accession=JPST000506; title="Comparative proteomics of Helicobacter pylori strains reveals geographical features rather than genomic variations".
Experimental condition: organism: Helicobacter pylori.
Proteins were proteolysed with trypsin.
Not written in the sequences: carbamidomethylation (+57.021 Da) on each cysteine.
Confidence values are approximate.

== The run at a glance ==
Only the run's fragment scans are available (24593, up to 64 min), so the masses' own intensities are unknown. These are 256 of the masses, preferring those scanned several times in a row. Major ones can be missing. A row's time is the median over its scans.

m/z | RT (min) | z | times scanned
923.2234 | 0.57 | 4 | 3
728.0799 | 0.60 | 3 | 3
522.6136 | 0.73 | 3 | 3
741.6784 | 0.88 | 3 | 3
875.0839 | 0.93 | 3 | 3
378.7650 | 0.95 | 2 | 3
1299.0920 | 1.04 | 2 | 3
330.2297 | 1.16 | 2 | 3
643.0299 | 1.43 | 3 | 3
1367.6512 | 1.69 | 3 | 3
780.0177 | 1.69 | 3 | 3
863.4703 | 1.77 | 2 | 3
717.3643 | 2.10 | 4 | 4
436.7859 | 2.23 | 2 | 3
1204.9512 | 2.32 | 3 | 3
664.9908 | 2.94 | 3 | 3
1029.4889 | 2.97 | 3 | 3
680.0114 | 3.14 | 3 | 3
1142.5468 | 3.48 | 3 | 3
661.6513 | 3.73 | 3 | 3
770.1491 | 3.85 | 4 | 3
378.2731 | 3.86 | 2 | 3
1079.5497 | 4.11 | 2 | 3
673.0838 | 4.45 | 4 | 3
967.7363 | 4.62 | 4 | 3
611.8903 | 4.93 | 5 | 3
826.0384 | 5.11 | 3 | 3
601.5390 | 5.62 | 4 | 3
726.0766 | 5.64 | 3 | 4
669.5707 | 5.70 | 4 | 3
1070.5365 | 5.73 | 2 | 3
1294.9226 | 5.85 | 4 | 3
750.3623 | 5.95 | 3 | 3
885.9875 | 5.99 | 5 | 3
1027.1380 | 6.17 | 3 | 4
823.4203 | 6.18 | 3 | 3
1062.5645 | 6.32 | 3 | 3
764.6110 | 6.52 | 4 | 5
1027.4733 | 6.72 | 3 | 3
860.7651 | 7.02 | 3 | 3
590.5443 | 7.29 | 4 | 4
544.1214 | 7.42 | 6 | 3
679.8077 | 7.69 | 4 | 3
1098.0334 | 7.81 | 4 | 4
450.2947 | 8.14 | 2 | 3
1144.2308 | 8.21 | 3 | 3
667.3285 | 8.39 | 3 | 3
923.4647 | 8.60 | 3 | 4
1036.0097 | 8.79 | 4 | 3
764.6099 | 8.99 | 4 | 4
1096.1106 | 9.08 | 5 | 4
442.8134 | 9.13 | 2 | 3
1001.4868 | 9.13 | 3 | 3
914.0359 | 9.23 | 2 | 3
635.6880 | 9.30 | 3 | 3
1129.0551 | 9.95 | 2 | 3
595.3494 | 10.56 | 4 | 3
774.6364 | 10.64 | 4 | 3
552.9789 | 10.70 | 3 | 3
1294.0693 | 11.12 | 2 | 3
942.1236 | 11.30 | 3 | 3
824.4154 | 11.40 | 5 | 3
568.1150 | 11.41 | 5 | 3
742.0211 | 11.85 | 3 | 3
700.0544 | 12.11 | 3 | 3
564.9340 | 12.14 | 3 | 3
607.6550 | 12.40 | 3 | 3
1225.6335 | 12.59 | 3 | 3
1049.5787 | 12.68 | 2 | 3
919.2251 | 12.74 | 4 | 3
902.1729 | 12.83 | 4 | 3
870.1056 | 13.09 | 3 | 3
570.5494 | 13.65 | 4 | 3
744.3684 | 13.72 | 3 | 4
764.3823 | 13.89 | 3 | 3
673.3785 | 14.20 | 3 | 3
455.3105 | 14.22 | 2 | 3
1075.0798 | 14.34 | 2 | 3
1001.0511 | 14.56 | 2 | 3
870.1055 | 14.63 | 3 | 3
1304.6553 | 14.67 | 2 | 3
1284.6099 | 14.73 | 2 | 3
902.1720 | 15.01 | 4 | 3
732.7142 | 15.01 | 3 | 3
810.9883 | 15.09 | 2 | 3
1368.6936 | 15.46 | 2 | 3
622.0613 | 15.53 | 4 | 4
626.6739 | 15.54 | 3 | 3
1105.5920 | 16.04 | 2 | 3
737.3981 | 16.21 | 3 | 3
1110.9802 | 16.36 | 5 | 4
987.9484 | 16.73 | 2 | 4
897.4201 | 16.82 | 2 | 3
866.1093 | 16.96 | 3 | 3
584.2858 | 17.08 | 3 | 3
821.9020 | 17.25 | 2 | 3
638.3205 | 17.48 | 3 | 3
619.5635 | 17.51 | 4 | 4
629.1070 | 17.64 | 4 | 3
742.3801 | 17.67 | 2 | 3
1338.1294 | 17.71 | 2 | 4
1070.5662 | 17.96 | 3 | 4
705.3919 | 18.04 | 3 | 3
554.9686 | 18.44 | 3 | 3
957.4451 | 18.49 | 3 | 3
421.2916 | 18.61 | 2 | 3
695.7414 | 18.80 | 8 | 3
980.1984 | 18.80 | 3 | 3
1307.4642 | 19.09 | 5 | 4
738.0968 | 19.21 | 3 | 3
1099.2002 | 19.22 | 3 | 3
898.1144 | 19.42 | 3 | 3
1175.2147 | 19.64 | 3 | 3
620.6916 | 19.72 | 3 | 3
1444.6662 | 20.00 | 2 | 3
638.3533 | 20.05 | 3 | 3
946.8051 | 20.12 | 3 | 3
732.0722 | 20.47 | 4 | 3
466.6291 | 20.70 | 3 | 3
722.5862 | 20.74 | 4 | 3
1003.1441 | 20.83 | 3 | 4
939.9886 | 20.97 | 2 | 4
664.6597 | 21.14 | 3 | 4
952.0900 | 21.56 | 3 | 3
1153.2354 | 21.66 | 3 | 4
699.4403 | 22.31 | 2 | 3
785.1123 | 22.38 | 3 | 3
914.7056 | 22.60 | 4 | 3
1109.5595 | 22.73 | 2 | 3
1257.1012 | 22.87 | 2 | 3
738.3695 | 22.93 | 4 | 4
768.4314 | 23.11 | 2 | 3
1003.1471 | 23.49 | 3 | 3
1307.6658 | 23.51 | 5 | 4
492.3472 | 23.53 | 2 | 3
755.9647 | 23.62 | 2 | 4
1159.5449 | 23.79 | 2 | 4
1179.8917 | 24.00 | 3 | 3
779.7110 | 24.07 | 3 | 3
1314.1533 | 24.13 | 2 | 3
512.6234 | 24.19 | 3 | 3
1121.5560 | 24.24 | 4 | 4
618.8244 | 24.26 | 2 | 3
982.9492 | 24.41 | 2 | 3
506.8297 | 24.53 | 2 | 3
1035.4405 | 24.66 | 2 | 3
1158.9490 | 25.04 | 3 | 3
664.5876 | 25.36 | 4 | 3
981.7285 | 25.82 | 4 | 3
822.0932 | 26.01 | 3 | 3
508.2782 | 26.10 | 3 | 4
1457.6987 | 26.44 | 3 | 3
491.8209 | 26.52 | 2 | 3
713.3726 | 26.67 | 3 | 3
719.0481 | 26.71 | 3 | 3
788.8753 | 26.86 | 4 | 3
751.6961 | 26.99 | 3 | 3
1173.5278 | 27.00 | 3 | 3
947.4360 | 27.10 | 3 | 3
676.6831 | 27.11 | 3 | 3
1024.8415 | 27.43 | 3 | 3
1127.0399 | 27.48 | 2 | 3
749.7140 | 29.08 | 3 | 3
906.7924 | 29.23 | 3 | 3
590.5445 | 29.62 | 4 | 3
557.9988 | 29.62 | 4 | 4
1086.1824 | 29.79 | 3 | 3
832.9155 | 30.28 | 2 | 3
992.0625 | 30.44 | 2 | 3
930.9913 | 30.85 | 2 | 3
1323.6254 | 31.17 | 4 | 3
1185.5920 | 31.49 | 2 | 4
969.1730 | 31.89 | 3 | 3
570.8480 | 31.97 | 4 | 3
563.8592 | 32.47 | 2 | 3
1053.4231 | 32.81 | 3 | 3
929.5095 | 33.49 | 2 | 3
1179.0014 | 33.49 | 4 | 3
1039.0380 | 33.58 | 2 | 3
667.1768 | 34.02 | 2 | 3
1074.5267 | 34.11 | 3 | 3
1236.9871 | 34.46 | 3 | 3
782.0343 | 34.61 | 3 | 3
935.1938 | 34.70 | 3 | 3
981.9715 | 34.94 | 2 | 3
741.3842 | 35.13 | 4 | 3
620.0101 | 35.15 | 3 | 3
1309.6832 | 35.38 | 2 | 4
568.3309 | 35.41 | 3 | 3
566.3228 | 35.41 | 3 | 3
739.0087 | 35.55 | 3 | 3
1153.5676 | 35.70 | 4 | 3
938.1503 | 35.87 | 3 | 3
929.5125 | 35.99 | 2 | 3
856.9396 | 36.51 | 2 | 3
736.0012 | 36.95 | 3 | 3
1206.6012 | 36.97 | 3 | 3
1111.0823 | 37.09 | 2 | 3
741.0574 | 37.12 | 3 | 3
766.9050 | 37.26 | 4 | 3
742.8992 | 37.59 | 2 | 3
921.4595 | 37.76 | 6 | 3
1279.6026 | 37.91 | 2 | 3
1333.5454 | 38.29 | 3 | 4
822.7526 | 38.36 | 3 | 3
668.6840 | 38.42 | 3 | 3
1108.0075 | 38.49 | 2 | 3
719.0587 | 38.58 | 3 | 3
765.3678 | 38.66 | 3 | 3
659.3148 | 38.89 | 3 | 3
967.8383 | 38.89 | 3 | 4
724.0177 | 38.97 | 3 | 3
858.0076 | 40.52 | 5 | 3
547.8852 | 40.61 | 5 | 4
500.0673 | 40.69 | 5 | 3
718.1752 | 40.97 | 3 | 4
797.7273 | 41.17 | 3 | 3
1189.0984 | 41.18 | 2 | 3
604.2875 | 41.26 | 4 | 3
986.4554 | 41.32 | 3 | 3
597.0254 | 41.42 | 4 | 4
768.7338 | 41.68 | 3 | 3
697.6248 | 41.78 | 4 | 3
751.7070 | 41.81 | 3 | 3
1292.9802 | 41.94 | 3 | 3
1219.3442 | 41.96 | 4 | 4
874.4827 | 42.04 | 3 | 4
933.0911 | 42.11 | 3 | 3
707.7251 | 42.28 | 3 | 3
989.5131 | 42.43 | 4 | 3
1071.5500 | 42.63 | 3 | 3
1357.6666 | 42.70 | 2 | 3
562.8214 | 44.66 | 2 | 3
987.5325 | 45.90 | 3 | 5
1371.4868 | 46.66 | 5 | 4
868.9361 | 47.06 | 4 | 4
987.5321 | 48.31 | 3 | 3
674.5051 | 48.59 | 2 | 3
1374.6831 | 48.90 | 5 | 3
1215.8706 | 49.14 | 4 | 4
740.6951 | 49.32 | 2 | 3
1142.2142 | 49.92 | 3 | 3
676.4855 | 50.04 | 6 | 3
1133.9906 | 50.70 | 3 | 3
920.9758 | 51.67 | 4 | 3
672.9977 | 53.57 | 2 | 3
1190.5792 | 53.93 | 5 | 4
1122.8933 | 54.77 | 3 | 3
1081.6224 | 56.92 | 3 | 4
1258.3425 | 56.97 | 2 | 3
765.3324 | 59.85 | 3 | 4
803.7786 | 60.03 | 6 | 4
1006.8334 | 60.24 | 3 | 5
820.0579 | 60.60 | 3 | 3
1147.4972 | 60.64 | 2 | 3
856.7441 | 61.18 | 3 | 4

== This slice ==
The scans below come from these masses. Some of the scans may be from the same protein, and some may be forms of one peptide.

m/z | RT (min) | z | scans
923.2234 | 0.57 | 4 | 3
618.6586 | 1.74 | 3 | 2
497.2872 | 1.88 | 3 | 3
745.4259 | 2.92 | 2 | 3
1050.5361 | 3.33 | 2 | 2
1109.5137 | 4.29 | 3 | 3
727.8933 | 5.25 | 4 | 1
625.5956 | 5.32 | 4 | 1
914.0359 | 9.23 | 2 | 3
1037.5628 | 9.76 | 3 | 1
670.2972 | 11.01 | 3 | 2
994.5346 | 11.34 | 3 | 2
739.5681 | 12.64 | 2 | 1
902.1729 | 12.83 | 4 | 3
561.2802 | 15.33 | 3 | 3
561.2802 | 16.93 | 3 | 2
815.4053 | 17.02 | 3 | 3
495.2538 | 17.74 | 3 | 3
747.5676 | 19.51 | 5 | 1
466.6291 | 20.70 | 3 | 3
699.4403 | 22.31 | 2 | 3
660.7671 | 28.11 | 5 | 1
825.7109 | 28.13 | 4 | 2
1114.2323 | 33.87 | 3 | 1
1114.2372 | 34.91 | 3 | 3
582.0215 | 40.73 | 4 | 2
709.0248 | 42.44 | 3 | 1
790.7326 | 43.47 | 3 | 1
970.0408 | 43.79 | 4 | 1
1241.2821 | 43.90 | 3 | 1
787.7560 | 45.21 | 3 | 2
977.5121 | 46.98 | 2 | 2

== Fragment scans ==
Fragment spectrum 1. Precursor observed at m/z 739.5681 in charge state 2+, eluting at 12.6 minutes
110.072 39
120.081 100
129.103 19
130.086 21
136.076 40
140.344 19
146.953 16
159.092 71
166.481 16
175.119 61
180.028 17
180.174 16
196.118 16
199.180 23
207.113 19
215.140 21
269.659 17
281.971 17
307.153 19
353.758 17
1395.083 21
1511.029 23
Peak labels: no ion series assigned
Likeliest peptide: unidentified

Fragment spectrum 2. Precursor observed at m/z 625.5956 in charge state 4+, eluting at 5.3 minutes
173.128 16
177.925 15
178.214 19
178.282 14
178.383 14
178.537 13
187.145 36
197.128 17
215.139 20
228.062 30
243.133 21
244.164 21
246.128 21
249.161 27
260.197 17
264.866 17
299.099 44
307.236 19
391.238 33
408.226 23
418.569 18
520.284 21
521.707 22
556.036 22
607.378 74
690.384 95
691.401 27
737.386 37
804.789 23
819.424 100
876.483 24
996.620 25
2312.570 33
Peak labels: 260.197 = y2; 391.238 = y3; 520.284 = y4; 690.384 = y6; 819.424 = y7; 246.128 = a2
Likeliest peptide: CLKPLGITLLEASNGLEGLEMLK, 0.60

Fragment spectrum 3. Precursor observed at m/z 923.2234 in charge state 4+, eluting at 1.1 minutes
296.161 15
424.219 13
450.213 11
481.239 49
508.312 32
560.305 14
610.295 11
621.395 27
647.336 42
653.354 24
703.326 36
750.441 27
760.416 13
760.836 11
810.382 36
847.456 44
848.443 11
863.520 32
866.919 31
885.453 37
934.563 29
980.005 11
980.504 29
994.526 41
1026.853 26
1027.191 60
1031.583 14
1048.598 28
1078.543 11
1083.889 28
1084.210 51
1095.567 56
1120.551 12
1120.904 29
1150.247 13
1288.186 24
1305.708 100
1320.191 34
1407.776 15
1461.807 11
Peak labels: 450.213 = y3; 703.326 = y11²⁺; 760.836 = y12²⁺; 810.382 = y13²⁺; 866.919 = y14²⁺; 980.005 = y16²⁺; 1320.191 = y22²⁺; 1026.853 = y26³⁺; 1288.186 = y22-CH4SO²⁺; 296.161 = b3-H2O; 424.219 = b4-H2O; 481.239 = b5-H2O; 1027.191 = y26³⁺ iso1
Likeliest peptide: ELAQGITSNHPEVELIILLVDERPEEVTDM[Oxidation]QR, 0.90

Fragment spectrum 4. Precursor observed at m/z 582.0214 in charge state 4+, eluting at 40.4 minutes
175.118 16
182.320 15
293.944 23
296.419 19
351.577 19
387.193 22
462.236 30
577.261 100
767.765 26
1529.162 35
Peak labels: 175.118 = y1; 462.236 = y4; 577.261 = y5; 387.193 = y7-H2O²⁺
Likeliest peptide: PHIQSSHSNHFDFTIDTADR, 0.60

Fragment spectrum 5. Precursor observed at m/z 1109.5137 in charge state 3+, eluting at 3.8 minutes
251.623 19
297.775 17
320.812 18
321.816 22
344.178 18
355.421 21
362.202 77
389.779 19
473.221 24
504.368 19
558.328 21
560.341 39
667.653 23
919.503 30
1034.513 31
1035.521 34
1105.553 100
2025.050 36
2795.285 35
Peak labels: no ion series assigned
Likeliest peptide: unidentified

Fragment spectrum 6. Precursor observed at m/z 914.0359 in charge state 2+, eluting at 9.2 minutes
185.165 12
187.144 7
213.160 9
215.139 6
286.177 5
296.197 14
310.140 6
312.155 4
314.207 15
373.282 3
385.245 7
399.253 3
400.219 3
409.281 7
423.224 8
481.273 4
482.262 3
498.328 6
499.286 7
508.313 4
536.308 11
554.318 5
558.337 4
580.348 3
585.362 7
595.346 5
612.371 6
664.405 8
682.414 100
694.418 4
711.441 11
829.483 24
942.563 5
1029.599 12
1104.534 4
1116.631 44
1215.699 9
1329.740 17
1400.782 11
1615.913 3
Peak labels: 373.282 = y3; 585.362 = y5; 682.414 = y6; 829.483 = y7; 942.563 = y8; 1029.599 = y9; 1116.631 = y10; 1215.699 = y11; 1329.740 = y12; 1400.782 = y13; 213.160 = b2; 314.207 = b3; 498.328 = b5; 612.371 = b6; 711.441 = b7; 664.405 = y6-H2O; 296.197 = b3-H2O; 409.281 = b4-H2O; 595.346 = b6-NH3; 694.418 = b7-NH3; 185.165 = a2; 187.144 = int(IT-CO); 215.139 = int(IT); 286.177 = int(TLA); 310.140 = int(PPD); 400.219 = int(TLAN); 423.224 = int(PPDL); 536.308 = int(PPDLI)
Likeliest peptide: VITLANVSSLFPPDLIK, 0.99

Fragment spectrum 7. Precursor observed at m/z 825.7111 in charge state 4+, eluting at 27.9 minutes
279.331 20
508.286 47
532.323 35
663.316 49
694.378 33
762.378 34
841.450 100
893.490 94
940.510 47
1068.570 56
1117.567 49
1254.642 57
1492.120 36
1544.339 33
Peak labels: 694.378 = y6; 841.450 = y7; 940.510 = y8; 1068.570 = y9; 1254.642 = y11; 532.323 = b5
Likeliest peptide: IAPHIPIHLSTQANVLNLLDAQVFYDLGVK, 0.60

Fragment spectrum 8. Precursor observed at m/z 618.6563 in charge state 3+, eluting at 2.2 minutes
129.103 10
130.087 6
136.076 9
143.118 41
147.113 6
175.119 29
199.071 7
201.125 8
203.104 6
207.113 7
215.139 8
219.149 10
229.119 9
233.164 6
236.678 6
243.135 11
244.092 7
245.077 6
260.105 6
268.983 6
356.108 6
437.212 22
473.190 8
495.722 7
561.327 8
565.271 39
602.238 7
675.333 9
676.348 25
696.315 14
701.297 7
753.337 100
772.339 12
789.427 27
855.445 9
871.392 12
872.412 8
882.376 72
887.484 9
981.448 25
Peak labels: 147.113 = y1; 561.327 = y5; 676.348 = y6; 789.427 = y7; 675.333 = b6; 129.103 = y1-H2O; 130.087 = y1-NH3; 219.149 = a2
Likeliest peptide: FVGEIEGVSFIDVSVEK, 0.90
Looks chimeric with: GIEDELDVVEGMQFDR [z=3] - 175.119 = y1; 437.212 = y3; 565.271 = y4; 696.315 = y5; 753.337 = y6; 772.339 = b7; 882.376 = y7; 981.448 = y8

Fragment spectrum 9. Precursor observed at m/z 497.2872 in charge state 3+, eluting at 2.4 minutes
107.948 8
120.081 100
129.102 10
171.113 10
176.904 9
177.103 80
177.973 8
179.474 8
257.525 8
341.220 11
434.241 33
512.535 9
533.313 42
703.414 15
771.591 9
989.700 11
Peak labels: 434.241 = y4; 533.313 = y5; 703.414 = y7; 129.102 = y1-H2O; 177.103 = a2; 171.113 = int(GL); 120.081 = imm. F
Likeliest peptide: GFPTGLLTGLVGMVK, 0.60

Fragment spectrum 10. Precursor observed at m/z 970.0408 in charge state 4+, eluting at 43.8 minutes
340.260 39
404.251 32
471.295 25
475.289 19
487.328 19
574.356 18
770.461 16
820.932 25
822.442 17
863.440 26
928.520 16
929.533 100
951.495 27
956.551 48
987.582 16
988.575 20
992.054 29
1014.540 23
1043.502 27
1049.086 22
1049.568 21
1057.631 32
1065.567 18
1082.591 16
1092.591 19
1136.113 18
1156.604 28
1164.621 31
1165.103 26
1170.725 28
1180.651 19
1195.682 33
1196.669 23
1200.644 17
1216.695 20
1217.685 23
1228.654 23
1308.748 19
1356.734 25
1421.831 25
Peak labels: 404.251 = y4; 929.533 = y9; 1057.631 = y10; 1170.725 = y11; 770.461 = y15²⁺; 956.551 = y19²⁺; 992.054 = y20²⁺; 1049.086 = y21²⁺; 1092.591 = y22²⁺; 1136.113 = y23²⁺; 1164.621 = y24²⁺; 1228.654 = y26²⁺; 928.520 = y29³⁺; 340.260 = b3; 487.328 = b4; 1195.682 = b10; 1308.748 = b11; 1421.831 = b12
Likeliest peptide: IILFIDEIHTLLGAGSSNAGSLDAANILKPVLTDGSLK, 0.90

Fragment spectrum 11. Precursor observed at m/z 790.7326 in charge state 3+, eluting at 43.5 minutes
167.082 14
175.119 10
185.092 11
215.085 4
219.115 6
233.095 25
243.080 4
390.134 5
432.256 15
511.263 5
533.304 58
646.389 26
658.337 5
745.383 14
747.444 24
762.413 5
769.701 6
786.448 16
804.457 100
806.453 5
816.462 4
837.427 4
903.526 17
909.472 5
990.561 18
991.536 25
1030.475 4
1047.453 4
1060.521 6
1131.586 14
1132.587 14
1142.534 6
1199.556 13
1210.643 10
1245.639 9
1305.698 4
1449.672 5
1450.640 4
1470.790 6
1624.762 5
Peak labels: 175.119 = y1; 432.256 = y4; 533.304 = y5; 646.389 = y6; 747.444 = y7; 804.457 = y8; 903.526 = y9; 990.561 = y10; 1210.643 = y12; 1470.790 = y14; 390.134 = b3; 1047.453 = b8; 786.448 = y8-H2O; 243.080 = b2-H2O; 1142.534 = b9-H2O; 1199.556 = b10-H2O; 233.095 = a2; 511.263 = int(PLYH); 658.337 = int(PLYHF)
Likeliest peptide: EMEPLYHFLGYSVGTITASVR, 0.99

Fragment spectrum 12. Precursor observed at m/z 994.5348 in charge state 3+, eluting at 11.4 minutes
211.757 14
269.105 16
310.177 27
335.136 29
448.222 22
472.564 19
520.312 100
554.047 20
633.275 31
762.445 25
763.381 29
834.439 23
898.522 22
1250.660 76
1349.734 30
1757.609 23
Peak labels: 310.177 = y2; 520.312 = y4; 762.445 = y6; 1250.660 = y11; 1349.734 = y12; 335.136 = b3; 448.222 = b4; 763.381 = b7; 633.275 = b6-NH3
Likeliest peptide: NGYLMAIAPTSSISILVGTTQTIEPIYK, 0.90

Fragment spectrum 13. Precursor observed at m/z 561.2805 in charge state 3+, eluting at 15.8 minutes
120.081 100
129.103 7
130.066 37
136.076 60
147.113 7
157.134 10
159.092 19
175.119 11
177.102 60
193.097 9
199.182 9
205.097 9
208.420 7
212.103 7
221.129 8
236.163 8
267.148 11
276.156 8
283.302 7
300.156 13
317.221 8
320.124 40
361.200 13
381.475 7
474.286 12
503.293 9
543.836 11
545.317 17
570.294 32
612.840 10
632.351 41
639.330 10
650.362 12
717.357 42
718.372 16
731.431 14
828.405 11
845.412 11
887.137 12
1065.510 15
Peak labels: 147.113 = y1; 276.156 = y2; 570.294 = y4; 717.357 = y5; 845.412 = y6; 1065.510 = y8; 205.097 = b2; 320.124 = b3; 129.103 = y1-H2O; 130.066 = y2-NH3²⁺; 828.405 = y6-NH3; 177.102 = a2; 300.156 = int(DAL); 120.081 = imm. F; 136.076 = imm. Y
Likeliest peptide: GFDALLGYQFFFEK, 0.99

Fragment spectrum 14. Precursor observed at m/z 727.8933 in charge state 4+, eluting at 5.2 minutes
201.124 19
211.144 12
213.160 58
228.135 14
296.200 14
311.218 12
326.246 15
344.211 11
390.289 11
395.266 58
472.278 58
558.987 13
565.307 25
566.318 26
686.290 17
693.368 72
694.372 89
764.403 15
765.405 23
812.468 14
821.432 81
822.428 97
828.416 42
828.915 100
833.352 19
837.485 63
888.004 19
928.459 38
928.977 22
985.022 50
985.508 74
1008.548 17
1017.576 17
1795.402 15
Peak labels: no ion series assigned
Likeliest peptide: no confident match

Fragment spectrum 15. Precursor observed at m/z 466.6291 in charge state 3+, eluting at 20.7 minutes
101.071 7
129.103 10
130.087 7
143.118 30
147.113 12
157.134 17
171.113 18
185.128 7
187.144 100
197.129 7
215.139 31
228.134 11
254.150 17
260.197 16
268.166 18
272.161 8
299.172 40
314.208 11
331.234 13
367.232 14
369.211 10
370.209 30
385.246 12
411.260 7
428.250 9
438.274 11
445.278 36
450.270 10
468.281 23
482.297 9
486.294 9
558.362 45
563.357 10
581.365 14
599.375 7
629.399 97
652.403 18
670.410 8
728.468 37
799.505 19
Peak labels: 147.113 = y1; 260.197 = y2; 331.234 = y3; 445.278 = y4; 558.362 = y5; 629.399 = y6; 728.468 = y7; 799.505 = y8; 215.139 = b2; 314.208 = b3; 385.246 = b4; 486.294 = b5; 599.375 = b6; 670.410 = b7; 129.103 = y1-H2O; 130.087 = y1-NH3; 428.250 = y4-NH3; 197.129 = b2-H2O; 367.232 = b4-H2O; 468.281 = b5-H2O; 581.365 = b6-H2O; 652.403 = b7-H2O; 187.144 = a2; 143.118 = int(VA-CO); 157.134 = int(LA-CO); 171.113 = int(VA); 185.128 = int(LA); 228.134 = int(LN); 254.150 = int(VAT-H2O); 272.161 = int(VAT); 299.172 = int(ALN); 370.209 = int(ALNA)
Likeliest peptide: TLVATLAVALNALK, 0.99

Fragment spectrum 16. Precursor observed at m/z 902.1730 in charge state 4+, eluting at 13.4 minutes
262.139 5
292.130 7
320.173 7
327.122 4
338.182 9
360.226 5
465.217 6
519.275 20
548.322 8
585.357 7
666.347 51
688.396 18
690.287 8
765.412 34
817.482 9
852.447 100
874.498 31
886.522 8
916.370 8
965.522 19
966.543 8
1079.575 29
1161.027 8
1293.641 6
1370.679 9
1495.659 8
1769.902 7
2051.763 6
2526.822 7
Peak labels: no ion series assigned
Likeliest peptide: unassigned

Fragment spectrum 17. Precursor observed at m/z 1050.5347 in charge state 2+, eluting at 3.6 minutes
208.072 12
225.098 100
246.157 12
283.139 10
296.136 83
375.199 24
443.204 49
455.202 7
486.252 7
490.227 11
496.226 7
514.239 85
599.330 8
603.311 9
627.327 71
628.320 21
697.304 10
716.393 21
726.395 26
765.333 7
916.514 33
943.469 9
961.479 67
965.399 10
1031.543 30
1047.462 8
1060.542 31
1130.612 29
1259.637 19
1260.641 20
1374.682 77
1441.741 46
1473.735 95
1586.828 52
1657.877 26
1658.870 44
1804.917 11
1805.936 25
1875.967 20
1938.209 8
Peak labels: 246.157 = y2; 375.199 = y3; 490.227 = y4; 603.311 = y5; 716.393 = y6; 916.514 = y8; 1031.543 = y9; 1130.612 = y10; 1259.637 = y11; 1374.682 = y12; 1473.735 = y13; 1586.828 = y14; 1657.877 = y15; 1804.917 = y16; 1875.967 = y17; 225.098 = b2; 296.136 = b3; 443.204 = b4; 514.239 = b5; 627.327 = b6; 726.395 = b7; 496.226 = b5-H2O; 599.330 = a6; 1260.641 = y11 iso1; 1658.870 = y15 iso1; 1805.936 = y16 iso1
Likeliest peptide: SHAFAIVDEVDSILIDEAR, 0.99

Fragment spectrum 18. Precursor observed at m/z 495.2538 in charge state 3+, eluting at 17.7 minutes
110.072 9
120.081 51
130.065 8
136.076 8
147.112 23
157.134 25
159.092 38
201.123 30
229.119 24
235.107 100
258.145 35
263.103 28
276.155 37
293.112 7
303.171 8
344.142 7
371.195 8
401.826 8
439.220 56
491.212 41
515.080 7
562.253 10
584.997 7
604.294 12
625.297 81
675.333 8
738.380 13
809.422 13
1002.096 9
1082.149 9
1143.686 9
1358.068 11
Peak labels: 147.112 = y1; 276.155 = y2; 439.220 = y3; 625.297 = y4; 738.380 = y5; 809.422 = y6; 263.103 = b2; 491.212 = b4; 604.294 = b5; 675.333 = b6; 258.145 = y2-H2O; 235.107 = a2; 201.123 = int(ID-CO); 229.119 = int(ID); 293.112 = int(YE); 371.195 = int(DLAA); 120.081 = imm. F; 136.076 = imm. Y; 159.092 = imm. W
Likeliest peptide: DFIDLAALWYEK, 0.99

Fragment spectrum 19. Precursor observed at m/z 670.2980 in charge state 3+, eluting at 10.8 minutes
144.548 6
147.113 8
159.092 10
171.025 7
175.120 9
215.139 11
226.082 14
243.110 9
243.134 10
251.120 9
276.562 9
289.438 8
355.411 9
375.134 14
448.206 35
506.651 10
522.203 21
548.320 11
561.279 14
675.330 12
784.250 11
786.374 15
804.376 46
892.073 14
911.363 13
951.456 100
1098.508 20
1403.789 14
Peak labels: 147.113 = y1; 448.206 = y4; 561.279 = y5; 675.330 = y6; 804.376 = y7; 951.456 = y8; 1098.508 = y9; 375.134 = b3; 522.203 = b4; 911.363 = b7; 786.374 = y7-H2O; 243.110 = int(NQ)
Likeliest peptide: MENFFNQFFENIGEDK, 0.99

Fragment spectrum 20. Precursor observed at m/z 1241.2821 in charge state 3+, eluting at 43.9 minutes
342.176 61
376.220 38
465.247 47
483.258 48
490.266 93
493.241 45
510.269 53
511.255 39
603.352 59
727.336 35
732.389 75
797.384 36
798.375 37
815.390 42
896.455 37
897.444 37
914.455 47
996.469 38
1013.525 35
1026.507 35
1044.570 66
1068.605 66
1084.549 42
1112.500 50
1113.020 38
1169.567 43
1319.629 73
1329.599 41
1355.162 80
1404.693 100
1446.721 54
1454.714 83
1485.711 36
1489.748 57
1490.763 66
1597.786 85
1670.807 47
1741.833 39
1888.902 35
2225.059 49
Peak labels: 376.220 = y3; 490.266 = y4; 603.352 = y5; 732.389 = y6; 1044.570 = y9; 1446.721 = y12; 1670.807 = y14; 1741.833 = y15; 1888.902 = y16; 1026.507 = y17²⁺; 1112.500 = y19²⁺; 1319.629 = y23²⁺; 1355.162 = y24²⁺; 1404.693 = y25²⁺; 1489.748 = y27²⁺; 1597.786 = y29²⁺; 342.176 = b4; 815.390 = b9; 914.455 = b10; 1013.525 = b11; 1084.549 = b12; 510.269 = b6-H2O; 511.255 = b6-NH3; 727.336 = b8-NH3; 797.384 = b9-H2O; 798.375 = b9-NH3; 896.455 = b10-H2O; 897.444 = b10-NH3
Likeliest peptide: LGGNSVSEAVVAGMIIGDYFASHCLEAQIEINTQK, 0.99

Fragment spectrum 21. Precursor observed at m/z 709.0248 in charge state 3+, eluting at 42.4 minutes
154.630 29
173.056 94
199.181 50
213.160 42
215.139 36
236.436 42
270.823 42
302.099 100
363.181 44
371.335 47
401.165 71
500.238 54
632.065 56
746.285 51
Peak labels: 173.056 = b2; 302.099 = b3; 401.165 = b4; 500.238 = b5; 213.160 = int(VI)
Likeliest peptide: GDEVVIIAYNHLQYSFEK, 0.60

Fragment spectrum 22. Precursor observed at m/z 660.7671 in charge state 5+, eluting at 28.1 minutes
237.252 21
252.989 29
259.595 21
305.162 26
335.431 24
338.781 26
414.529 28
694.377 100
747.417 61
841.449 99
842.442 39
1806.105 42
Peak labels: 694.377 = y6; 841.449 = y7; 747.417 = b14²⁺
Likeliest peptide: IAPHIPIHLSTQANVLNLLDAQVFYDLGVK, 0.60

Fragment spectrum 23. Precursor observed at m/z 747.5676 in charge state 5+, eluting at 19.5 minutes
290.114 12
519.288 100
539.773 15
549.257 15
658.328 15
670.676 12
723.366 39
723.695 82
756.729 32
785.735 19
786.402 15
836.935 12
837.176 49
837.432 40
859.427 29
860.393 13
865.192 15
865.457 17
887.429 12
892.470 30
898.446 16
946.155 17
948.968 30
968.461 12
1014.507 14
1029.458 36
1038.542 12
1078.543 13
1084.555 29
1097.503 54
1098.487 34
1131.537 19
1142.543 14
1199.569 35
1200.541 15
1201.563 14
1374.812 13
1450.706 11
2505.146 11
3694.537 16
Peak labels: 519.288 = y8²⁺; 898.446 = y15²⁺; 948.968 = y16²⁺; 670.676 = y17³⁺; 1084.555 = y19²⁺; 723.366 = y19³⁺; 1029.458 = b8-H2O; 1142.543 = b9-H2O; 723.695 = y19³⁺ iso1
Likeliest peptide: EMEPLYHFLGYSVGTITASVRDDDERLEIYSK, 0.60

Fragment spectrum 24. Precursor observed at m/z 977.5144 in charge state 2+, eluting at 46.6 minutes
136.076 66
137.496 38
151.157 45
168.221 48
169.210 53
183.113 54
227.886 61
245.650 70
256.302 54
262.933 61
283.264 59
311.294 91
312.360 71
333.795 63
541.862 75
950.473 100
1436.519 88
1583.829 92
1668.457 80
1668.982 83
Peak labels: no ion series assigned
Likeliest peptide: no reliable match

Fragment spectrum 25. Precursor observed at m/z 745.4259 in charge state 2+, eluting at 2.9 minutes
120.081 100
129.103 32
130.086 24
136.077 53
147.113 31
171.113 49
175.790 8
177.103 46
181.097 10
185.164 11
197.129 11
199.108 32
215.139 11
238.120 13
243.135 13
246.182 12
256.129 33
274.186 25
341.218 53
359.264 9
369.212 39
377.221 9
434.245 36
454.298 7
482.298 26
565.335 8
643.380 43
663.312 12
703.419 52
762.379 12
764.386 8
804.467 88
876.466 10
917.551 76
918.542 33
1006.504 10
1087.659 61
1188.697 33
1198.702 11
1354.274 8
Peak labels: 147.113 = y1; 246.182 = y2; 377.221 = y3; 434.245 = y4; 703.419 = y7; 804.467 = y8; 917.551 = y9; 1087.659 = y11; 1188.697 = y12; 643.380 = y13²⁺; 129.103 = y1-H2O; 130.086 = y1-NH3; 177.103 = a2; 171.113 = int(GL); 181.097 = int(PT-H2O); 197.129 = int(LT-H2O); 199.108 = int(PT); 215.139 = int(LT); 238.120 = int(PTG-H2O); 256.129 = int(PTG); 369.212 = int(PTGL); 482.298 = int(PTGLL); 120.081 = imm. F
Likeliest peptide: GFPTGLLTGLVGMVK, 0.99

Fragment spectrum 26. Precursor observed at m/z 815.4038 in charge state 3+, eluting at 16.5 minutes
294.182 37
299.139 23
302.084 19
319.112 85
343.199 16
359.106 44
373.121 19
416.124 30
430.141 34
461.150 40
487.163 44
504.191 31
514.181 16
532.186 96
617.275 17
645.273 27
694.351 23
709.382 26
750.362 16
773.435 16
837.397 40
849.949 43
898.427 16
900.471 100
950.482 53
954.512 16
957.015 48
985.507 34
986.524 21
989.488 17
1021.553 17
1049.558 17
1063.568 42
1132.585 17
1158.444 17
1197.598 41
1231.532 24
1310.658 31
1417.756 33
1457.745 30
Peak labels: no ion series assigned
Likeliest peptide: unassigned

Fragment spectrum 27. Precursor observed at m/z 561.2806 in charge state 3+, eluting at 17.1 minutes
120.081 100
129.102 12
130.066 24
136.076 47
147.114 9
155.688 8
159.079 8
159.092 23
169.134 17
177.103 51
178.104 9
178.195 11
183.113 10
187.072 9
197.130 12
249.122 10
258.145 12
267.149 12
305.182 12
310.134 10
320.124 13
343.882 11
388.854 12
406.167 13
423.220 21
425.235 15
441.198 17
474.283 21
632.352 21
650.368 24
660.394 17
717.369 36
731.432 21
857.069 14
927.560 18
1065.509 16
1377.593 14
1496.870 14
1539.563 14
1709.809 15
Same precursor as scan 13. The peaks in common include scan 13's b3, y1, y5 and y8.
Peak labels: 147.114 = y1; 423.220 = y3; 717.369 = y5; 1065.509 = y8; 320.124 = b3; 129.102 = y1-H2O; 258.145 = y2-H2O; 130.066 = y2-NH3²⁺; 177.103 = a2; 159.079 = int(DA-CO); 187.072 = int(DA); 120.081 = imm. F; 136.076 = imm. Y; 178.104 = a2 iso1
Likeliest peptide: GFDALLGYQFFFEK, 0.90

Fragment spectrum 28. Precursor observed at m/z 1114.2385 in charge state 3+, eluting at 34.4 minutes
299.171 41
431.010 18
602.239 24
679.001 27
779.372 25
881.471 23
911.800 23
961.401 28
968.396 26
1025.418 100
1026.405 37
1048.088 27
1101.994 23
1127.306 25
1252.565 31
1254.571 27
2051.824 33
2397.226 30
Peak labels: 968.396 = y9; 1025.418 = y10; 1252.565 = y12; 299.171 = b3
Likeliest peptide: INAIGGLNALKPDGAFYLFINIGGLCGGDSM[Oxidation]R, 0.60

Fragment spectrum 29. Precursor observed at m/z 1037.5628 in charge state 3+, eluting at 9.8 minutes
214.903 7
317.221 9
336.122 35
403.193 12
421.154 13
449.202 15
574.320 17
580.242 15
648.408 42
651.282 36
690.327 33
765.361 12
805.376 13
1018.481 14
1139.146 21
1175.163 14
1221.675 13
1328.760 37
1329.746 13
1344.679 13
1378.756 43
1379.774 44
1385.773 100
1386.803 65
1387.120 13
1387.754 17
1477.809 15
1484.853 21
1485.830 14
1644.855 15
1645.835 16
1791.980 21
Peak labels: 648.408 = y5; 1378.756 = y12; 1477.809 = y13; 336.122 = b3; 449.202 = b4; 580.242 = b5; 651.282 = b6; 1379.774 = y26-NH3²⁺
Likeliest peptide: N[Deamidated]GYLMAIAPTSSISILVGTTQTIEPIYKK, 0.85

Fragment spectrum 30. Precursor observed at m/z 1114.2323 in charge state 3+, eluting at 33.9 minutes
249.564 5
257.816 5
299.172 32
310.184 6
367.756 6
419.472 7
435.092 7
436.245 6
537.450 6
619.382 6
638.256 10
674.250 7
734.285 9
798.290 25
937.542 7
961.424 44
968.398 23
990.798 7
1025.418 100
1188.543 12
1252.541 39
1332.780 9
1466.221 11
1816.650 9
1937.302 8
Peak labels: 638.256 = y6; 798.290 = y7; 968.398 = y9; 1025.418 = y10; 1252.541 = y12; 299.172 = b3; 937.542 = b10; 961.424 = y10-CH4SO; 1188.543 = y12-CH4SO
Likeliest peptide: INAIGGLNALKPDGAFYLFINIGGLCGGDSM[Oxidation]R, 0.60

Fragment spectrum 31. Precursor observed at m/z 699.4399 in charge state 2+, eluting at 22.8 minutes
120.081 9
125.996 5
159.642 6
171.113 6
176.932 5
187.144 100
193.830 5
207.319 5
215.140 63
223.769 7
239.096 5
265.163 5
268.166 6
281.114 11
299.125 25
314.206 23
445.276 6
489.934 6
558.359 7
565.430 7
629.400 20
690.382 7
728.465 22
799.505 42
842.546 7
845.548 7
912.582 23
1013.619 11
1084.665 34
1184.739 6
The same neutral mass as scan 15, in a different charge state, but 2 min later. Shared peaks include scan 15's b2, b3, y4, y5, y6, y7 and y8.
Peak labels: 445.276 = y4; 558.359 = y5; 629.400 = y6; 728.465 = y7; 799.505 = y8; 912.582 = y9; 1013.619 = y10; 1084.665 = y11; 215.140 = b2; 314.206 = b3; 187.144 = a2; 171.113 = int(VA)
Likeliest peptide: TLVATLAVALNALK, 0.99

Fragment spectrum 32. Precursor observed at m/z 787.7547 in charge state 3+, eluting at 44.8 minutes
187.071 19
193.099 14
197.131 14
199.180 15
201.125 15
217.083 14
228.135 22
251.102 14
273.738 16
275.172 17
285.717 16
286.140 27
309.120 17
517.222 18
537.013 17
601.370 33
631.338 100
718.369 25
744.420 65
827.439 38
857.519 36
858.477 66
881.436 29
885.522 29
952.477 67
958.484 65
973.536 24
Peak labels: 275.172 = y2; 631.338 = y6; 744.420 = y7; 857.519 = y8; 286.140 = b3
Likeliest peptide: VDAILESNSDVYVVIIGLADQK, 0.60

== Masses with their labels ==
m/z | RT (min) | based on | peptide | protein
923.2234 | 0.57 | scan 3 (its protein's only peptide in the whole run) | ELAQGITSNHPEVELIILLVDERPEEVTDM[Oxidation]QR | rho (rests on one peptide)
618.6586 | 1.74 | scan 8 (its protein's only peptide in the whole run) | FVGEIEGVSFIDVSVEK | copP (rests on one peptide)
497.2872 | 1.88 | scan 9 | GFPTGLLTGLVGMVK (uncertain) | polA, if the peptide is right
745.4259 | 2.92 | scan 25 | GFPTGLLTGLVGMVK | polA
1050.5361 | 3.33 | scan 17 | SHAFAIVDEVDSILIDEAR | secA
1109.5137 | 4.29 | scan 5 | unassigned | -
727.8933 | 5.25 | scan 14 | unassigned | -
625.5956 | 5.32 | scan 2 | CLKPLGITLLEASNGLEGLEMLK (uncertain) | histidine kinase (A0A1A9H9R9), if the peptide is right
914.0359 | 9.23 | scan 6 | VITLANVSSLFPPDLIK | lon
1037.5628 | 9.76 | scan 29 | N[Deamidated]GYLMAIAPTSSISILVGTTQTIEPIYKK | nrdA
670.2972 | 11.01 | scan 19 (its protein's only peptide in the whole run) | MENFFNQFFENIGEDK | folE (rests on one peptide)
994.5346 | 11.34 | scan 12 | NGYLMAIAPTSSISILVGTTQTIEPIYK | nrdA
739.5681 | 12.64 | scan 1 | unassigned | -
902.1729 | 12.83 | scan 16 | unassigned | -
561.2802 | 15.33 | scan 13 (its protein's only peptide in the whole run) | GFDALLGYQFFFEK | Outer membrane protein (A0AB74KRL0) (rests on one peptide)
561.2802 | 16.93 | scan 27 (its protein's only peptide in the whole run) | GFDALLGYQFFFEK | Outer membrane protein (A0AB74KRL0) (rests on one peptide)
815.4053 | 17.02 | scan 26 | unassigned | -
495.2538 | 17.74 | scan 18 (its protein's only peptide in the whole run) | DFIDLAALWYEK | mqnA (rests on one peptide)
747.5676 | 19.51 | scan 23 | EMEPLYHFLGYSVGTITASVRDDDERLEIYSK (uncertain) | secA, if the peptide is right
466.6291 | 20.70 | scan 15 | TLVATLAVALNALK | secA
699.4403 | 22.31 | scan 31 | TLVATLAVALNALK | secA
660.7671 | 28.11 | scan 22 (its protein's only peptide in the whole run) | IAPHIPIHLSTQANVLNLLDAQVFYDLGVK (uncertain) | U32 family peptidase (A0AAE7P7R5), if the peptide is right (rests on one peptide)
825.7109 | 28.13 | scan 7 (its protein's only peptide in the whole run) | IAPHIPIHLSTQANVLNLLDAQVFYDLGVK (uncertain) | U32 family peptidase (A0AAE7P7R5), if the peptide is right (rests on one peptide)
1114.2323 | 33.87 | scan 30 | INAIGGLNALKPDGAFYLFINIGGLCGGDSM[Oxidation]R (uncertain) | a variant or close relative of Aminotransferase (A0AAE7P6M9), if the peptide is right
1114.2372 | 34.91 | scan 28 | INAIGGLNALKPDGAFYLFINIGGLCGGDSM[Oxidation]R (uncertain) | a variant or close relative of Aminotransferase (A0AAE7P6M9), if the peptide is right
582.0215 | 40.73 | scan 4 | PHIQSSHSNHFDFTIDTADR (uncertain) | a variant or close relative of vdlD, if the peptide is right
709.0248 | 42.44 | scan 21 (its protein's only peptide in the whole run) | GDEVVIIAYNHLQYSFEK (uncertain) | Valyl-tRNA synthetase (A0ABD6HI91), if the peptide is right (rests on one peptide)
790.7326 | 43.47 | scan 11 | EMEPLYHFLGYSVGTITASVR | secA
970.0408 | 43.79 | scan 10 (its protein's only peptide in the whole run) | IILFIDEIHTLLGAGSSNAGSLDAANILKPVLTDGSLK | a variant or close relative of Chaperone protein ClpB (A0ABD7CA38) (rests on one peptide)
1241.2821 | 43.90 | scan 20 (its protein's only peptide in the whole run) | LGGNSVSEAVVAGMIIGDYFASHCLEAQIEINTQK | frdA (rests on one peptide)
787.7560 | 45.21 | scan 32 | VDAILESNSDVYVVIIGLADQK (uncertain) | histidine kinase (A0A1A9H9R9), if the peptide is right
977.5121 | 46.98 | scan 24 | unassigned | -

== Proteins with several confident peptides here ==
- Scans 11, 15, 17 and 31: 3 peptides of Protein translocase subunit SecA (secA, O25475). These scans cover residues 115-128, 148-168 and 209-227 of its 865 residues. Scan 23 may belong here too.
- Scans 12 and 29: 2 peptides of Ribonucleoside-diphosphate reductase subunit alpha (nrdA, P55982). These scans cover residues 651-679 of its 788 residues.